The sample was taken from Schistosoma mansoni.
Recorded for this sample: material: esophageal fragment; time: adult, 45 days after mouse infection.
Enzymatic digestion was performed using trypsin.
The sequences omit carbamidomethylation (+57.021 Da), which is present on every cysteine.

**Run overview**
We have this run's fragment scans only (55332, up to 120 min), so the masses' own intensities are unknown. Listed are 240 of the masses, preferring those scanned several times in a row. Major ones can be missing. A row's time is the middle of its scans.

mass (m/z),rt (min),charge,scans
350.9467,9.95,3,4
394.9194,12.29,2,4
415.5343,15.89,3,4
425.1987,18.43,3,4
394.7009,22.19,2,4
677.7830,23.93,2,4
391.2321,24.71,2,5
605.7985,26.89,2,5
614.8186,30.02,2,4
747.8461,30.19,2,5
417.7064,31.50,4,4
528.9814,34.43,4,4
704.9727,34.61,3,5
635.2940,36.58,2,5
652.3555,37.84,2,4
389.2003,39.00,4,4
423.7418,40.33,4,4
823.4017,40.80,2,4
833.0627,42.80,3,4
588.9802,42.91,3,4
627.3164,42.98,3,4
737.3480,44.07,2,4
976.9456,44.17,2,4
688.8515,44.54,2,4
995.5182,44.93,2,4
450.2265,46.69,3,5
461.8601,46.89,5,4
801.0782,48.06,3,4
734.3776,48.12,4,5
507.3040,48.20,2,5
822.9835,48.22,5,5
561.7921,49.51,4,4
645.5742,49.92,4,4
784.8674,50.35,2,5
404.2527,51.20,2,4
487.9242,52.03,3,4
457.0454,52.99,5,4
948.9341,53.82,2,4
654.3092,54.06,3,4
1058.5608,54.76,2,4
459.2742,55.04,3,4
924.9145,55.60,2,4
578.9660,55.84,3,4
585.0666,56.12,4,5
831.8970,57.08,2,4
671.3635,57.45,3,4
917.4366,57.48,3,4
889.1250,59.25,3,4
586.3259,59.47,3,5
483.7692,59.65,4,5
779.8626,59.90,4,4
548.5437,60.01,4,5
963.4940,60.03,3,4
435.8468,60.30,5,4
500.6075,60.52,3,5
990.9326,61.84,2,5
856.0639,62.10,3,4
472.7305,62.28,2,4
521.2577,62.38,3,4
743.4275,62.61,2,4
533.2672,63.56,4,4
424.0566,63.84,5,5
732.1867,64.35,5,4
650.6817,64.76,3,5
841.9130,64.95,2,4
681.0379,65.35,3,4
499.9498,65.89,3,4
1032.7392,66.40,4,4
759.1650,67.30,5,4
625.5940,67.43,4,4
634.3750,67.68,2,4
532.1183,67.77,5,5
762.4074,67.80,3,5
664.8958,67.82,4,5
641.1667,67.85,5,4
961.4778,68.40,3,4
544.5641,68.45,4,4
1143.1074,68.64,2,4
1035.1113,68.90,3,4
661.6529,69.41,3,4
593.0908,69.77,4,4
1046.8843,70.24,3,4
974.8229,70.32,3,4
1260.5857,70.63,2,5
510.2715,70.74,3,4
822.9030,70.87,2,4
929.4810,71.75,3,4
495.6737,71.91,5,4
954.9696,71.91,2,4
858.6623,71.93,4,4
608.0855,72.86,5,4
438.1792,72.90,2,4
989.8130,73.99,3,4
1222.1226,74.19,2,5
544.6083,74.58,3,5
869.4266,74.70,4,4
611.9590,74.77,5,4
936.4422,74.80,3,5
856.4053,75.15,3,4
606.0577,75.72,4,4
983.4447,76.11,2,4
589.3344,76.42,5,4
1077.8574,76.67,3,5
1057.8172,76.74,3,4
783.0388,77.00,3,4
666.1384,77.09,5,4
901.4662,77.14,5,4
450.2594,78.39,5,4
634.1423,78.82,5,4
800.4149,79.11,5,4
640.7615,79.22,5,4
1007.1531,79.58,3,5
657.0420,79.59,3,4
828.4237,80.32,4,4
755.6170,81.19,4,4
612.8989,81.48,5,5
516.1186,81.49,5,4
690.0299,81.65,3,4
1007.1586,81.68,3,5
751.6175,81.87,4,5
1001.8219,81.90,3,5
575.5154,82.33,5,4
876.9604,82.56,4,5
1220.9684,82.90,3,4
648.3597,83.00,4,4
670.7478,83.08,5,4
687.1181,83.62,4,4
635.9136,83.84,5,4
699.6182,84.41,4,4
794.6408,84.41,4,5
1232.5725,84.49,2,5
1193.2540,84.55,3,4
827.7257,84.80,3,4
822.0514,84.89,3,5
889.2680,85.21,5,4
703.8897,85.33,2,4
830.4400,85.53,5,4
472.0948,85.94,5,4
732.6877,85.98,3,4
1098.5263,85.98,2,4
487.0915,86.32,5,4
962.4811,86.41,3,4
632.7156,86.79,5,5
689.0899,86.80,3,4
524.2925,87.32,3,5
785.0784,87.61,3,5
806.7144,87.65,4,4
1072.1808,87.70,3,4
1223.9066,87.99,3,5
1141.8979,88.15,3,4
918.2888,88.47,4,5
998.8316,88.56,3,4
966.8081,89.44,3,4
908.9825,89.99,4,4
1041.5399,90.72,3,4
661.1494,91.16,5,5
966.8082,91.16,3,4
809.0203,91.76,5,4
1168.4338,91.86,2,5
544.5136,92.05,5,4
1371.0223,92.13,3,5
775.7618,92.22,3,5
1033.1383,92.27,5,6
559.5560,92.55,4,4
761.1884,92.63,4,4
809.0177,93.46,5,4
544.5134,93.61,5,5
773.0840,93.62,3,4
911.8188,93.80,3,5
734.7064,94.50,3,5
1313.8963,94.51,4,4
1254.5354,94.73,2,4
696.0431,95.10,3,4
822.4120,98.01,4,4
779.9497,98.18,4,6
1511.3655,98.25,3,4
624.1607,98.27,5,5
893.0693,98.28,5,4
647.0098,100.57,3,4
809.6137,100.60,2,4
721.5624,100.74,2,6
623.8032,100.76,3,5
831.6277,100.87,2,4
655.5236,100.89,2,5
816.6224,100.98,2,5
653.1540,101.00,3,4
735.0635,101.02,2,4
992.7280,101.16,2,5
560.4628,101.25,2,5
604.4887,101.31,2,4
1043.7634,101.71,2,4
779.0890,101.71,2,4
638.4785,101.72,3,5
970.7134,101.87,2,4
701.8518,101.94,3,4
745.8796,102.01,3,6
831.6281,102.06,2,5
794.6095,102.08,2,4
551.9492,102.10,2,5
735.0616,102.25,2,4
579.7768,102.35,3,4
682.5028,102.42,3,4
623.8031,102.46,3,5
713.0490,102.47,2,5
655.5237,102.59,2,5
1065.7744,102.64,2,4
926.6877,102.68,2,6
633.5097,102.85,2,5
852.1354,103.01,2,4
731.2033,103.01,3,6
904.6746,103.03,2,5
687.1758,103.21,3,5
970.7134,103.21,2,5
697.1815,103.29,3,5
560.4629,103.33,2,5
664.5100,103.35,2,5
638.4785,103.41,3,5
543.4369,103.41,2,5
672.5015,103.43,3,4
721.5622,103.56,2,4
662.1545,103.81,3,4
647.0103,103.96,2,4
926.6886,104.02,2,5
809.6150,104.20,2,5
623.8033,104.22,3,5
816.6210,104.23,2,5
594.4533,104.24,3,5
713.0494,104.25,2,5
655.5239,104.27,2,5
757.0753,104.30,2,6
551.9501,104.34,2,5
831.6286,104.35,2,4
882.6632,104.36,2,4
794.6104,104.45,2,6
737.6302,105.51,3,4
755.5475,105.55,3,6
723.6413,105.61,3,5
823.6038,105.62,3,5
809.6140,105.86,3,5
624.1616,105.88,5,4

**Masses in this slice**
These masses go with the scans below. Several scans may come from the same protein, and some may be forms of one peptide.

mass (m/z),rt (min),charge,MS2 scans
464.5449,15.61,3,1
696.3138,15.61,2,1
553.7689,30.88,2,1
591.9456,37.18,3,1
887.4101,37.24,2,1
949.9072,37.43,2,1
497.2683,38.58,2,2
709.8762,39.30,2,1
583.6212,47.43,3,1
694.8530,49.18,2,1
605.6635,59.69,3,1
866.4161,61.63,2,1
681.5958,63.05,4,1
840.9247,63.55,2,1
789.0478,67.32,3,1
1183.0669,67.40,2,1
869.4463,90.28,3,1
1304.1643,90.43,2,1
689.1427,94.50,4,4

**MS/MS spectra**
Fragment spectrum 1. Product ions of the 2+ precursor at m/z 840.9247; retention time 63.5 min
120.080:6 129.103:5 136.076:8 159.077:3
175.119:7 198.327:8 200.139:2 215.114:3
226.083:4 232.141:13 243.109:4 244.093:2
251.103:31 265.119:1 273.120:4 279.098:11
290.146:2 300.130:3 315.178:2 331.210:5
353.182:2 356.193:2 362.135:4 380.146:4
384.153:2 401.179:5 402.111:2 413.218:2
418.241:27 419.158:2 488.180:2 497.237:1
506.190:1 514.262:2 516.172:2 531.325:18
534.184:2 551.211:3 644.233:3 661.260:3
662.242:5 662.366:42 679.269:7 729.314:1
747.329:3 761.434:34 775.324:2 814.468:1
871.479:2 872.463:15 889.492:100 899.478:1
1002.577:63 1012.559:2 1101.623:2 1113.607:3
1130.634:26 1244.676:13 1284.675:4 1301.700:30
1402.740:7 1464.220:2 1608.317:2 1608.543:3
Suggested sequence: DYTGNQIQVMLSVGR
Chance of being right: 99%
Next best: none found
Protein: Protein transport protein SEC23 (A0A3Q0KJQ2)
Assigned peaks:
136.076 imm(Y)
159.077 internal TG
175.119 y1
215.114 y2-NH3
232.141 y2
243.109 internal NQ
251.103 a2
265.119 internal YT
273.120 internal TGN
279.098 b2
300.130 internal GNQ
331.210 y3
356.193 internal NQI
362.135 b3-H2O
380.146 b3
401.179 internal TGNQ
418.241 y4
419.158 b4-H2O
531.325 y5
534.184 b5-NH3
551.211 b5
661.260 b6-H2O
662.242 b6-NH3
662.366 y6
679.269 b6
761.434 y7
775.324 b7-NH3
871.479 y8-H2O
872.463 y8-NH3
889.492 y8
1002.577 y9
1113.607 y10-NH3
1130.634 y10
1244.676 y11
1284.675 y12-NH3
1301.700 y12
1402.740 y13

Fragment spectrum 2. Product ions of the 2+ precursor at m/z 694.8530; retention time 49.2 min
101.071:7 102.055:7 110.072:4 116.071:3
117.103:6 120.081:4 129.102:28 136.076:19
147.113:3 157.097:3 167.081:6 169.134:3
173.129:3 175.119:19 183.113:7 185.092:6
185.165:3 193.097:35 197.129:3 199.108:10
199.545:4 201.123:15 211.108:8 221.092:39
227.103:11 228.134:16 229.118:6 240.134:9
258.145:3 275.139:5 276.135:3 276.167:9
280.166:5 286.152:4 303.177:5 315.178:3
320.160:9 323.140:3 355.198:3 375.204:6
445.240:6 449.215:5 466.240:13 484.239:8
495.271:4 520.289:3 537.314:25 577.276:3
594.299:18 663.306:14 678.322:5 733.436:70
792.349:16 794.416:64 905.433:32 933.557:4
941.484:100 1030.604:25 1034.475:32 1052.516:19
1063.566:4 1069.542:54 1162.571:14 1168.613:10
Suggested sequence: GYVQFVTQYQR
Chance of being right: 99%
Next best: none found
Protein: Protein transport protein SEC23 (A0A3Q0KJQ2)
Assigned peaks:
101.071 imm(Q)
120.081 imm(F)
136.076 imm(Y)
173.129 internal VT-CO
175.119 y1
183.113 internal VT-H2O
193.097 a2
201.123 internal VT
221.092 b2
228.134 internal VQ
276.135 internal QF
286.152 y2-NH3
303.177 y2
320.160 b3
375.204 internal VQF
449.215 y3-NH3
466.240 y3
577.276 b5-H2O
594.299 y4
678.322 y5-NH3
794.416 y6
941.484 y7
1052.516 y8-NH3
1069.542 y8
1168.613 y9
Probable co-eluting peptide: EVEPSLPVPPAPR (2+), giving b2 229.118, y5 537.314, y7 733.436, y9 933.557, y10 1030.604

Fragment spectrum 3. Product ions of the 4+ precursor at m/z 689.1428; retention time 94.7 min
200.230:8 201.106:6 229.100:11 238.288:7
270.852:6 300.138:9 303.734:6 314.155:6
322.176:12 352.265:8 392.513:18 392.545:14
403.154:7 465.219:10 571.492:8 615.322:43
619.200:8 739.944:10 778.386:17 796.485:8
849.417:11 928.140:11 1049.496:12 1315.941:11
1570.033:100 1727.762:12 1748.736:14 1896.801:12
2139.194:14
Suggested sequence: RPLRSVGTALSIAVGLLEAAYPNTGAR
Chance of being right: 60%
Next best: none found
Protein: Protein transport protein SEC23 (A0A3Q0KJQ2), if the peptide is right
Assigned peaks:
615.322 y6
739.944 b15++
778.386 y7
796.485 b16++
849.417 y8
1049.496 y10
2139.194 b21

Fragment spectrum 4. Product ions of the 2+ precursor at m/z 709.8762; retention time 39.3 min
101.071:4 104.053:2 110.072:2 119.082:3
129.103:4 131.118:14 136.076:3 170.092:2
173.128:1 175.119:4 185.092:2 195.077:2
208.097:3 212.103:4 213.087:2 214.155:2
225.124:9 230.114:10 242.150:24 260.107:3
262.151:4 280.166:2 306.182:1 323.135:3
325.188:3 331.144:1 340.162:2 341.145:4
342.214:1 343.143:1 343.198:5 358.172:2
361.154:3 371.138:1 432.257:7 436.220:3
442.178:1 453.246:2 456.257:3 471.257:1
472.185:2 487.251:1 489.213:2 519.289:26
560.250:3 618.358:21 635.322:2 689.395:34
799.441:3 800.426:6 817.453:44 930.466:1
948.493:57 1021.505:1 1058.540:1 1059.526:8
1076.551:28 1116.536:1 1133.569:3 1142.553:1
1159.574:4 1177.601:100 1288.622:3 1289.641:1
Suggested sequence: IQTQMQAVSGLSR
Chance of being right: 99%
Next best: none found
Protein: Calcium-transporting ATPase (A0A5K4F7M1)
Assigned peaks:
101.071 imm(Q)
104.053 imm(M)
175.119 y1
212.103 internal QT-H2O
214.155 a2
225.124 b2-NH3
230.114 internal QT
242.150 b2
260.107 internal QM
262.151 y2
325.188 b3-H2O
331.144 internal MQA
340.162 internal QTQ-H2O
343.143 internal TQM-H2O
343.198 b3
358.172 internal QTQ
361.154 internal TQM
432.257 y4
453.246 b4-H2O
471.257 b4
489.213 internal QTQM
519.289 y5
618.358 y6
689.395 y7
799.441 y8-H2O
800.426 y8-NH3
817.453 y8
948.493 y9
1058.540 y10-H2O
1059.526 y10-NH3
1076.551 y10
1177.601 y11
1288.622 y12-NH3

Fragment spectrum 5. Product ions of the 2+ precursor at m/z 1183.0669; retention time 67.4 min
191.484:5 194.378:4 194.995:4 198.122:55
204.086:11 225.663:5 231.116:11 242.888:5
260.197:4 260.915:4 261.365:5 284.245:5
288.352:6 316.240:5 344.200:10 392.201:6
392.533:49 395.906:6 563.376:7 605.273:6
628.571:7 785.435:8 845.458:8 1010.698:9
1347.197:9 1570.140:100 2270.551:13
Suggested sequence: VMLFLGGPCTQGPGM[Oxidation]VVDDDLK
Chance of being right: 60%
Next best: none found
Protein: Protein transport protein SEC23 (A0A3Q0KJQ2), if the peptide is right
Assigned peaks:
231.116 b2
260.197 y2
344.200 b3
605.273 y5

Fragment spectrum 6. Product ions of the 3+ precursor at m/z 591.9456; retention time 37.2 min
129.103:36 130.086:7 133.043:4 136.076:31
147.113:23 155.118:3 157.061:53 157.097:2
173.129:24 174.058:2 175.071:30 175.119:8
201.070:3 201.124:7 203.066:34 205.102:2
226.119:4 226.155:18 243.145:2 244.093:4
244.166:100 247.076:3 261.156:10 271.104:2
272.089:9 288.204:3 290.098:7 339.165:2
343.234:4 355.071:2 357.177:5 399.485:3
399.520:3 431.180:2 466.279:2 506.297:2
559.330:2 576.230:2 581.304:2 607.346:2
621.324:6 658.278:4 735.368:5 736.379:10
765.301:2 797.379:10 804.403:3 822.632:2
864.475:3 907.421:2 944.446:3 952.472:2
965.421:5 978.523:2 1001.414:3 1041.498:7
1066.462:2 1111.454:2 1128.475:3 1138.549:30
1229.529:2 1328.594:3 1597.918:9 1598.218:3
Suggested sequence: SDSLDDYNKETYVPK
Chance of being right: 99%
Next best: none found
Protein: Epsin 4/enthoprotin, putative (A0A3Q0KN75)
Assigned peaks:
129.103 y1-H2O
130.086 y1-NH3
136.076 imm(Y)
147.113 y1
173.129 internal SL-CO
175.071 a2
201.124 internal SL
203.066 b2
226.155 y2-H2O
243.145 internal NK
244.166 y2
272.089 b3-H2O
290.098 b3
343.234 y3
431.180 internal DSLD
506.297 y4
607.346 y5
864.475 y7
978.523 y8

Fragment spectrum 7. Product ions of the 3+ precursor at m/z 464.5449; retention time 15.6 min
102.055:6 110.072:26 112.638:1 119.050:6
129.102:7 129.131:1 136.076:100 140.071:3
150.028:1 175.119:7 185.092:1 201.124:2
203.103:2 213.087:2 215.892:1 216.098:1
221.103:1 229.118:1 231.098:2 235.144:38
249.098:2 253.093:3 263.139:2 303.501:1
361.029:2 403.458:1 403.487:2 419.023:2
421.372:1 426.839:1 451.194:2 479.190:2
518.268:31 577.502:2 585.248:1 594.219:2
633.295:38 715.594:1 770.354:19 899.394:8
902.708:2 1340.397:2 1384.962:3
Suggested sequence: YVETEHDGSQAR
Chance of being right: 99%
Next best: none found
Protein: Protein transport protein SEC23 (A0A3Q0KJQ2)
Assigned peaks:
102.055 imm(E)
110.072 imm(H)
136.076 imm(Y)
175.119 y1
201.124 internal VE-CO
203.103 internal ET-CO
213.087 internal ET-H2O
216.098 internal SQ
229.118 internal VE
231.098 internal ET
235.144 a2
253.093 internal HD
263.139 b2
518.268 y5
633.295 y6
770.354 y7
899.394 y8

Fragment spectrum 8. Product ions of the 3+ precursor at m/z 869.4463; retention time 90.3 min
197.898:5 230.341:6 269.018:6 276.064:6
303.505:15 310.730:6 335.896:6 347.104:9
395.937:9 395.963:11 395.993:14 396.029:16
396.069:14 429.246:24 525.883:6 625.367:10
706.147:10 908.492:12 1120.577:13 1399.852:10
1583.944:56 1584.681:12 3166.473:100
Suggested sequence: CDALITDLLTELQPDPWPVPQGK
Chance of being right: 90%
Next best: none found
Protein: Protein transport protein SEC23 (A0A3Q0KJQ2)
Assigned peaks:
276.064 b2
347.104 b3
429.246 y4
625.367 y6
908.492 y8
1120.577 y10

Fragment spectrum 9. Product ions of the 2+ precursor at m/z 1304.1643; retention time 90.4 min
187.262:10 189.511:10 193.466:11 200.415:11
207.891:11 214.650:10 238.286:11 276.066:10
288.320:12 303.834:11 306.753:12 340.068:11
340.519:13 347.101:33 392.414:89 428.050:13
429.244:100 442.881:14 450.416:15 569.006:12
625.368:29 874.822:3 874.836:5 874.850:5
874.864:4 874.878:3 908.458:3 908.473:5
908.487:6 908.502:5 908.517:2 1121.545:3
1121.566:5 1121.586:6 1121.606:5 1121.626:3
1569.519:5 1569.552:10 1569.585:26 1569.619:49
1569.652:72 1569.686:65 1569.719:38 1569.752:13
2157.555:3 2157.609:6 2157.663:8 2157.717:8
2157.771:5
Suggested sequence: not identified

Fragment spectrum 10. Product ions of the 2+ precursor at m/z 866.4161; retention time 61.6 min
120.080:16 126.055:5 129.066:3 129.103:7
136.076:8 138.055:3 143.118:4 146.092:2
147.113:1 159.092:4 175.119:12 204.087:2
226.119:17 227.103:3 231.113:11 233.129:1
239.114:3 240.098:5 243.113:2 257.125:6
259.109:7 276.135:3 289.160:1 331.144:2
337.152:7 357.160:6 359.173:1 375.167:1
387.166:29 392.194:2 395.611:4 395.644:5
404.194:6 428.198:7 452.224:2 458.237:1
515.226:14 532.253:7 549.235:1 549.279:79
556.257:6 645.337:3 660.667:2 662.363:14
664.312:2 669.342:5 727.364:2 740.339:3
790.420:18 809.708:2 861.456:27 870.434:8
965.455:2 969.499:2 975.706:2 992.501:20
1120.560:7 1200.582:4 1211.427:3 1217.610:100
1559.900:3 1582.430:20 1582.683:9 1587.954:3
Suggested sequence: [Gln->pyro-Glu]-QFQQPQMAQLPYNR
Chance of being right: 99%
Next best: none found
Protein: Protein transport protein SEC23 (A0A3Q0KJQ2)
Assigned peaks:
120.080 imm(F)
136.076 imm(Y)
175.119 y1
226.119 internal QP
231.113 a2
257.125 internal QQ
259.109 b2
276.135 internal FQ
289.160 y2
331.144 internal QMA
357.160 internal PQM
359.173 a3
375.167 internal PYN
387.166 b3
404.194 internal FQQ
428.198 internal PQMA
452.224 y3
515.226 b4
532.253 y4-NH3
549.279 y4
556.257 internal PQMAQ
645.337 y5-NH3
662.363 y5
669.342 internal PQMAQL
740.339 b6
790.420 y6
861.456 y7
992.501 y8
1120.560 y9
1200.582 y10-NH3
1217.610 y10

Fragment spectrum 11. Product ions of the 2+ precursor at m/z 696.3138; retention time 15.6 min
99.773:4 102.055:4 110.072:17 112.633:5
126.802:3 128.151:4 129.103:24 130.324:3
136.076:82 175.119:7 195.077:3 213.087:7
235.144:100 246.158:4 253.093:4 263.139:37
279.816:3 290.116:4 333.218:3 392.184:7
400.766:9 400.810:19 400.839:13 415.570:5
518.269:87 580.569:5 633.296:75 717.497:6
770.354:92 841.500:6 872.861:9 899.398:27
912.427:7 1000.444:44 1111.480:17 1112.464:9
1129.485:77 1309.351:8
Same neutral mass as scan 7, at another charge and at about the same time. The peaks in common include that scan's b2, y1, y5, y6, y7 and y8.
Suggested sequence: YVETEHDGSQAR
Chance of being right: 99%
Next best: none found
Protein: Protein transport protein SEC23 (A0A3Q0KJQ2)
Assigned peaks:
102.055 imm(E)
110.072 imm(H)
136.076 imm(Y)
175.119 y1
235.144 a2
246.158 y2
253.093 internal HD
263.139 b2
392.184 b3
518.269 y5
633.296 y6
770.354 y7
899.398 y8
1000.444 y9
1111.480 y10-H2O
1112.464 y10-NH3
1129.485 y10

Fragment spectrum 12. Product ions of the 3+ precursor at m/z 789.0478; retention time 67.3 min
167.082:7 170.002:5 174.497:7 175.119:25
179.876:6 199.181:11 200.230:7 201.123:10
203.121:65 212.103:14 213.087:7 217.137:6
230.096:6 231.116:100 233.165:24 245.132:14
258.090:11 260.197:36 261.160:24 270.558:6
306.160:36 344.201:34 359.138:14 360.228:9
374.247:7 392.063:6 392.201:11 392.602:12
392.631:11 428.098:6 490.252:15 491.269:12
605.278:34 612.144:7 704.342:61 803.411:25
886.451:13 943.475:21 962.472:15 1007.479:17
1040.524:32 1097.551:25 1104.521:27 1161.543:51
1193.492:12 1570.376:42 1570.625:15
Suggested sequence: VMLFLGGPCTQGPGM[Oxidation]VVDDDLK
Chance of being right: 99%
Next best: none found
Protein: Protein transport protein SEC23 (A0A3Q0KJQ2)
Assigned peaks:
203.121 a2
212.103 internal GGP
217.137 internal ML-CO
230.096 internal PC-CO
231.116 b2
233.165 internal LF-CO
245.132 internal ML
258.090 internal PC
260.197 y2
261.160 internal LF
344.201 b3
359.138 internal PCT
374.247 internal LFL
392.201 internal MLF
490.252 y4
491.269 b4
605.278 y5
704.342 y6
803.411 y7
886.451 y8-CH4SO
943.475 y9-CH4SO
1007.479 y9
1040.524 y10-CH4SO
1097.551 y11-CH4SO
1104.521 y10
1161.543 y11

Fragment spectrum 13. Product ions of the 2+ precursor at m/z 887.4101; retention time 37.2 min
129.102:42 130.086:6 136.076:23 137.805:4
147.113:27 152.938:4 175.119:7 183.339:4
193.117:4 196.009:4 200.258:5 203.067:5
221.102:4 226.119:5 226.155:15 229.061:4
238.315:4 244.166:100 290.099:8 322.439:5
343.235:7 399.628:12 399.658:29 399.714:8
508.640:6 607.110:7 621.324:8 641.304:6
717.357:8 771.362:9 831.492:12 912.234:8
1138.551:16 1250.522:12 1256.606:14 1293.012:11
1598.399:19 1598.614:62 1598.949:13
The same neutral mass as scan 6, at another charge and at about the same time. Shared peaks include that scan's b2, b3, y1, y2 and y3.
Suggested sequence: SDSLDDYNKETYVPK
Chance of being right: 90%
Next best: none found
Protein: Epsin 4/enthoprotin, putative (A0A3Q0KN75)
Assigned peaks:
129.102 y1-H2O
130.086 y1-NH3
136.076 imm(Y)
147.113 y1
203.067 b2
226.155 y2-H2O
244.166 y2
290.099 b3
343.235 y3
1250.522 b11-H2O
1256.606 y10

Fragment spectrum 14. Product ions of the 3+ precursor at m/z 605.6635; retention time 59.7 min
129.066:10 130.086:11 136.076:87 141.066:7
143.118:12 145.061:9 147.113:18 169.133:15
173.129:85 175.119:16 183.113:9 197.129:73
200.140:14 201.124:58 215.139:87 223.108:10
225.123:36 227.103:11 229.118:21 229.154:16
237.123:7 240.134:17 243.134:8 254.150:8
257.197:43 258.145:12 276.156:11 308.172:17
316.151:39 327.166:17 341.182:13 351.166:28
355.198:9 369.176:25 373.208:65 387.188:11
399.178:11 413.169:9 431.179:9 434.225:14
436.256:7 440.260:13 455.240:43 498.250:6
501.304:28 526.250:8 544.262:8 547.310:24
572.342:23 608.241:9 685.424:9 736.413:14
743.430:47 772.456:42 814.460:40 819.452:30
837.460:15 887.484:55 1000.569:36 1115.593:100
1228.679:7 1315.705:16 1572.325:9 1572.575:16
Suggested sequence: ELGSLSIDLDSLAKPEK
Chance of being right: 99%
Next best: none found
Protein: Epsin 4/enthoprotin, putative (A0A3Q0KN75)
Assigned peaks:
130.086 y1-NH3
147.113 y1
215.139 a2
225.123 b2-H2O
243.134 b2
258.145 y2-H2O
276.156 y2
316.151 internal SID
355.198 y3-H2O
369.176 b4-H2O
373.208 y3
387.188 b4
431.179 internal DLDS
501.304 y4
572.342 y5
685.424 y6
772.456 y7
887.484 y8
1000.569 y9
1115.593 y10
1228.679 y11
1315.705 y12

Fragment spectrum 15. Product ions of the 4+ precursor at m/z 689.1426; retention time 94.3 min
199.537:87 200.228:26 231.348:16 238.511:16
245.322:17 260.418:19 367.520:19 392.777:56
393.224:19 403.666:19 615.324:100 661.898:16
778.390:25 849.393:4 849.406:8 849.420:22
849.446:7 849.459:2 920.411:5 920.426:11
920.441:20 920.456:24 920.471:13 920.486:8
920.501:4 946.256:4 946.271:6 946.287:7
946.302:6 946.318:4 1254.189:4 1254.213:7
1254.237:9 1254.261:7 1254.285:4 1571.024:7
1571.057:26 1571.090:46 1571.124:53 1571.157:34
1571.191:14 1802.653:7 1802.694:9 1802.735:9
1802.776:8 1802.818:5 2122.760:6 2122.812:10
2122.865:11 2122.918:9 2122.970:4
Suggested sequence: RPLRSVGTALSIAVGLLEAAYPNTGAR
Chance of being right: 60%
Next best: none found
Protein: Protein transport protein SEC23 (A0A3Q0KJQ2), if the peptide is right
Assigned peaks:
615.324 y6
661.898 b13++
778.390 y7
849.420 y8
920.456 y9

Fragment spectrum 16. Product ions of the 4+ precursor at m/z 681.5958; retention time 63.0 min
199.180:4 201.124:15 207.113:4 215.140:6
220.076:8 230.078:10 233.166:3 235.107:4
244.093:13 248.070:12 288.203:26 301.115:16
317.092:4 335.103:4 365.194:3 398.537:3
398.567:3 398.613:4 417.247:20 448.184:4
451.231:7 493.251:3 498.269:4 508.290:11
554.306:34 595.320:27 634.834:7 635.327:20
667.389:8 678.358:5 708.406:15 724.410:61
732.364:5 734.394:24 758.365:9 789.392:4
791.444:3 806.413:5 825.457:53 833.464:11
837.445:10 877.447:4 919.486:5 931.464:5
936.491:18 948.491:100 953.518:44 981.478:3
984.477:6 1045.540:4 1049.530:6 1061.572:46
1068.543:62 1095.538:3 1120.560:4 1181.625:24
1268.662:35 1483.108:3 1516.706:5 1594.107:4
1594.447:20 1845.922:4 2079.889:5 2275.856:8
Suggested sequence: AAQNLHVVDIFSCSLDQTGLHELR
Chance of being right: 99%
Next best: none found
Protein: Protein transport protein SEC23 (A0A3Q0KJQ2)
Assigned peaks:
201.124 internal SL
207.113 internal FS-CO
220.076 internal SC-CO
235.107 internal FS
244.093 internal DQ
248.070 internal SC
288.203 y2
317.092 internal SCS-H2O
335.103 internal SCS
365.194 internal NLH
417.247 y3
448.184 internal SCSL
451.231 internal HVVD
493.251 internal QNLH
498.269 b5
554.306 y4
634.834 y11++
635.327 b6
667.389 y5
724.410 y6
734.394 b7
758.365 y13++
825.457 y7
833.464 b8
931.464 b9-NH3
936.491 y8-NH3
948.491 b9
953.518 y8
1061.572 b10
1068.543 y9
1181.625 y10
1268.662 y11

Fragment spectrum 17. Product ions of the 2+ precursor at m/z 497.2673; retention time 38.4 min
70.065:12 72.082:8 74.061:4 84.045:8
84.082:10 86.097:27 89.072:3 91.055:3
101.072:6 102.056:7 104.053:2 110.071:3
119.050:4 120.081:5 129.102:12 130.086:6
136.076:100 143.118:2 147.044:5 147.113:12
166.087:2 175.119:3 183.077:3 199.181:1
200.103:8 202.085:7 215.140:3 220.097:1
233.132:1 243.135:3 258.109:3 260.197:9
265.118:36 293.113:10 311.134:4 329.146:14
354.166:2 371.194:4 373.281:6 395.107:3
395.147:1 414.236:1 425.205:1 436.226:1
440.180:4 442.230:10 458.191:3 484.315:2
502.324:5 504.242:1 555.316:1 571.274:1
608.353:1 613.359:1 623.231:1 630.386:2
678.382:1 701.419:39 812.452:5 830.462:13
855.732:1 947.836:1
Suggested sequence: YEAQELLK
Chance of being right: 99%
Next best: none found
Protein: Protein transport protein SEC23 (A0A3Q0KJQ2)
Assigned peaks:
84.045 imm(E-H2O)
84.082 imm(K-NH3)
86.097 imm(L/I)
101.072 imm(Q)
102.056 imm(E)
129.102 y1-H2O
130.086 y1-NH3
136.076 imm(Y)
147.113 y1
200.103 internal AQ
215.140 internal EL-CO
243.135 internal EL
258.109 internal QE
260.197 y2
265.118 a2
293.113 b2
311.134 internal EAQ-H2O
329.146 internal EAQ
371.194 internal QEL
373.281 y3
442.230 internal AQEL
458.191 internal EAQE
484.315 y4-H2O
502.324 y4
613.359 y5-NH3
630.386 y5
701.419 y6
812.452 y7-H2O
830.462 y7

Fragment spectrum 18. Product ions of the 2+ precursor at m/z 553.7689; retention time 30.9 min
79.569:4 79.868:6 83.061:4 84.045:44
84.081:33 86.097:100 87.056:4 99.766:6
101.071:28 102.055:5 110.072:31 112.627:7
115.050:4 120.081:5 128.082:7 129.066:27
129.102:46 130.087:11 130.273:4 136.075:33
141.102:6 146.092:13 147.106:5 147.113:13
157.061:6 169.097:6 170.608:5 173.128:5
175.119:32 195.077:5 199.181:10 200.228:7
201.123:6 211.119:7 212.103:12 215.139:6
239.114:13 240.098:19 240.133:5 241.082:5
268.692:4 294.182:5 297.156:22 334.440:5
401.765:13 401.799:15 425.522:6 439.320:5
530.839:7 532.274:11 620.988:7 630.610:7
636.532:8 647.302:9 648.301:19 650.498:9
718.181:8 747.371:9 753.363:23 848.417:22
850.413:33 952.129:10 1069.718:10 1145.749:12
Suggested sequence: QQPAQMEFK
Chance of being right: 85%
Next best: none found
Protein: Epsin 4/enthoprotin, putative (A0A3Q0KN75)
Assigned peaks:
84.045 imm(E-H2O)
84.081 imm(K-NH3)
101.071 a1
102.055 imm(E)
120.081 imm(F)
129.102 y1-H2O
130.087 y1-NH3
147.113 y1
239.114 b2-H2O
240.098 b2-NH3
294.182 y2
753.363 y6
850.413 y7

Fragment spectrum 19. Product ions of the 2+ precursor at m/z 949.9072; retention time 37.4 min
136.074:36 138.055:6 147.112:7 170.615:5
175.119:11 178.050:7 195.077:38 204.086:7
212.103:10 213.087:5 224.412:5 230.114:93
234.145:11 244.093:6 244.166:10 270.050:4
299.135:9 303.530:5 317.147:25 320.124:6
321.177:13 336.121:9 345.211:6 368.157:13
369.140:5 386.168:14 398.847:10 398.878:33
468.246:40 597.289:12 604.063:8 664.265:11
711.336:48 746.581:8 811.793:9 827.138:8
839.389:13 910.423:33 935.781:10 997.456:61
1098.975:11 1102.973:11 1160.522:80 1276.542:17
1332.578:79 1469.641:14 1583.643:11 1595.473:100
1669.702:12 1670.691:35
Suggested sequence: TQSSYGDYSAQNEFSSK
Chance of being right: 99%
Next best: none found
Protein: Epsin 4/enthoprotin, putative (A0A3Q0KN75)
Assigned peaks:
136.074 imm(Y)
147.112 y1
212.103 b2-H2O
213.087 b2-NH3
230.114 b2
234.145 y2
244.093 internal NE
299.135 b3-H2O
317.147 b3
321.177 y3
336.121 internal YGD
386.168 b4-H2O
468.246 y4
597.289 y5
711.336 y6
839.389 y7
910.423 y8
997.456 y9
1160.522 y10
1332.578 y12
1669.702 y15

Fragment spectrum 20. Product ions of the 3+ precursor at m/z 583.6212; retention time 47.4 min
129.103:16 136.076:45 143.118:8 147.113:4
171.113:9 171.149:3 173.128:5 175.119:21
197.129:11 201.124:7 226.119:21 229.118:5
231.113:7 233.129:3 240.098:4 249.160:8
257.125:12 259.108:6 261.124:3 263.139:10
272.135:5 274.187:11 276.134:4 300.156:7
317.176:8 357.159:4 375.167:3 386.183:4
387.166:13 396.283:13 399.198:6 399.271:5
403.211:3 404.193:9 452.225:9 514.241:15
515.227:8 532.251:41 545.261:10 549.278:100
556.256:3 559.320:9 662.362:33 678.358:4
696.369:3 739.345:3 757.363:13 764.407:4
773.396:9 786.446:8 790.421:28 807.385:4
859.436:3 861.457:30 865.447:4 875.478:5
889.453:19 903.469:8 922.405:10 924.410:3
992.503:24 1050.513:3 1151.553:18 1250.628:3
Compared with scan 10, the neutral mass is about 17.02 Da heavier. The peaks in common include scan 10's y1, y3, y4, y5, y6, y7 and y8. Shifted by that mass: scan 10's b2 to 276.134, b3 to 404.193, b4 to 532.251, b6 to 757.363.
Suggested sequence: QFQQPQMAQLPYNR
Chance of being right: 99%
Next best: none found
Protein: Protein transport protein SEC23 (A0A3Q0KJQ2)
Assigned peaks:
136.076 imm(Y)
175.119 y1
226.119 internal QP
233.129 internal PY-CO
257.125 internal QQ
259.108 b2-NH3
261.124 internal PY
272.135 y2-NH3
276.134 b2
357.159 internal PQM
375.167 internal PYN
386.183 b3-H2O
387.166 b3-NH3
404.193 b3
452.225 y3
514.241 b4-H2O
515.227 b4-NH3
532.251 b4
549.278 y4
556.256 internal PQMAQ
662.362 y5
757.363 b6
773.396 y6-NH3
790.421 y6
861.457 y7
992.503 y8
Probable co-eluting peptide: VAEVVVTKDDCLLMR (3+), giving b2 171.113, b3 300.156, y6 807.385, y8 1050.513, y9 1151.553, y10 1250.628

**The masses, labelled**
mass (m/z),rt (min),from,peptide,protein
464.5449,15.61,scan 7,YVETEHDGSQAR,Protein transport protein SEC23 (A0A3Q0KJQ2)
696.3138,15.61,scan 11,YVETEHDGSQAR,Protein transport protein SEC23 (A0A3Q0KJQ2)
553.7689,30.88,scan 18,QQPAQMEFK,"Epsin 4/enthoprotin, putative (A0A3Q0KN75)"
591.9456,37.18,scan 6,SDSLDDYNKETYVPK,"Epsin 4/enthoprotin, putative (A0A3Q0KN75)"
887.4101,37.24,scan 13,SDSLDDYNKETYVPK,"Epsin 4/enthoprotin, putative (A0A3Q0KN75)"
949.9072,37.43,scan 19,TQSSYGDYSAQNEFSSK,"Epsin 4/enthoprotin, putative (A0A3Q0KN75)"
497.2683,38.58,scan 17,YEAQELLK,Protein transport protein SEC23 (A0A3Q0KJQ2)
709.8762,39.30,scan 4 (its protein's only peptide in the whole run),IQTQMQAVSGLSR,Calcium-transporting ATPase (A0A5K4F7M1) (rests on one peptide)
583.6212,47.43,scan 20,QFQQPQMAQLPYNR,Protein transport protein SEC23 (A0A3Q0KJQ2)
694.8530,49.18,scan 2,GYVQFVTQYQR,Protein transport protein SEC23 (A0A3Q0KJQ2)
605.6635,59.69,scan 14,ELGSLSIDLDSLAKPEK,"Epsin 4/enthoprotin, putative (A0A3Q0KN75)"
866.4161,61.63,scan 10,[Gln->pyro-Glu]-QFQQPQMAQLPYNR,Protein transport protein SEC23 (A0A3Q0KJQ2)
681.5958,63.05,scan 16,AAQNLHVVDIFSCSLDQTGLHELR,Protein transport protein SEC23 (A0A3Q0KJQ2)
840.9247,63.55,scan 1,DYTGNQIQVMLSVGR,Protein transport protein SEC23 (A0A3Q0KJQ2)
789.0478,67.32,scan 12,VMLFLGGPCTQGPGM[Oxidation]VVDDDLK,Protein transport protein SEC23 (A0A3Q0KJQ2)
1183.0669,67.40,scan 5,VMLFLGGPCTQGPGM[Oxidation]VVDDDLK (uncertain),"Protein transport protein SEC23 (A0A3Q0KJQ2), if the peptide is right"
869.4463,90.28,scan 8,CDALITDLLTELQPDPWPVPQGK,Protein transport protein SEC23 (A0A3Q0KJQ2)
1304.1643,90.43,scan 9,unassigned,-
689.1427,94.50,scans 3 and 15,RPLRSVGTALSIAVGLLEAAYPNTGAR (uncertain),"Protein transport protein SEC23 (A0A3Q0KJQ2), if the peptide is right"

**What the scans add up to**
- Scans 1, 2, 7, 8, 10, 11, 12, 16, 17 and 20: 8 peptides of Protein transport protein SEC23 (A0A3Q0KJQ2). These scans cover residues 192-206, 237-250, 258-280, 308-329, 360-383, 505-515, 718-725 and 733-744 of its 797 residues. Scans 3, 5 and 15 may belong here too.
- Scans 6, 13, 14, 18 and 19: 4 peptides of Epsin 4/enthoprotin, putative (A0A3Q0KN75). These scans cover residues 187-201, 304-320, 419-427 and 546-562 of its 583 residues.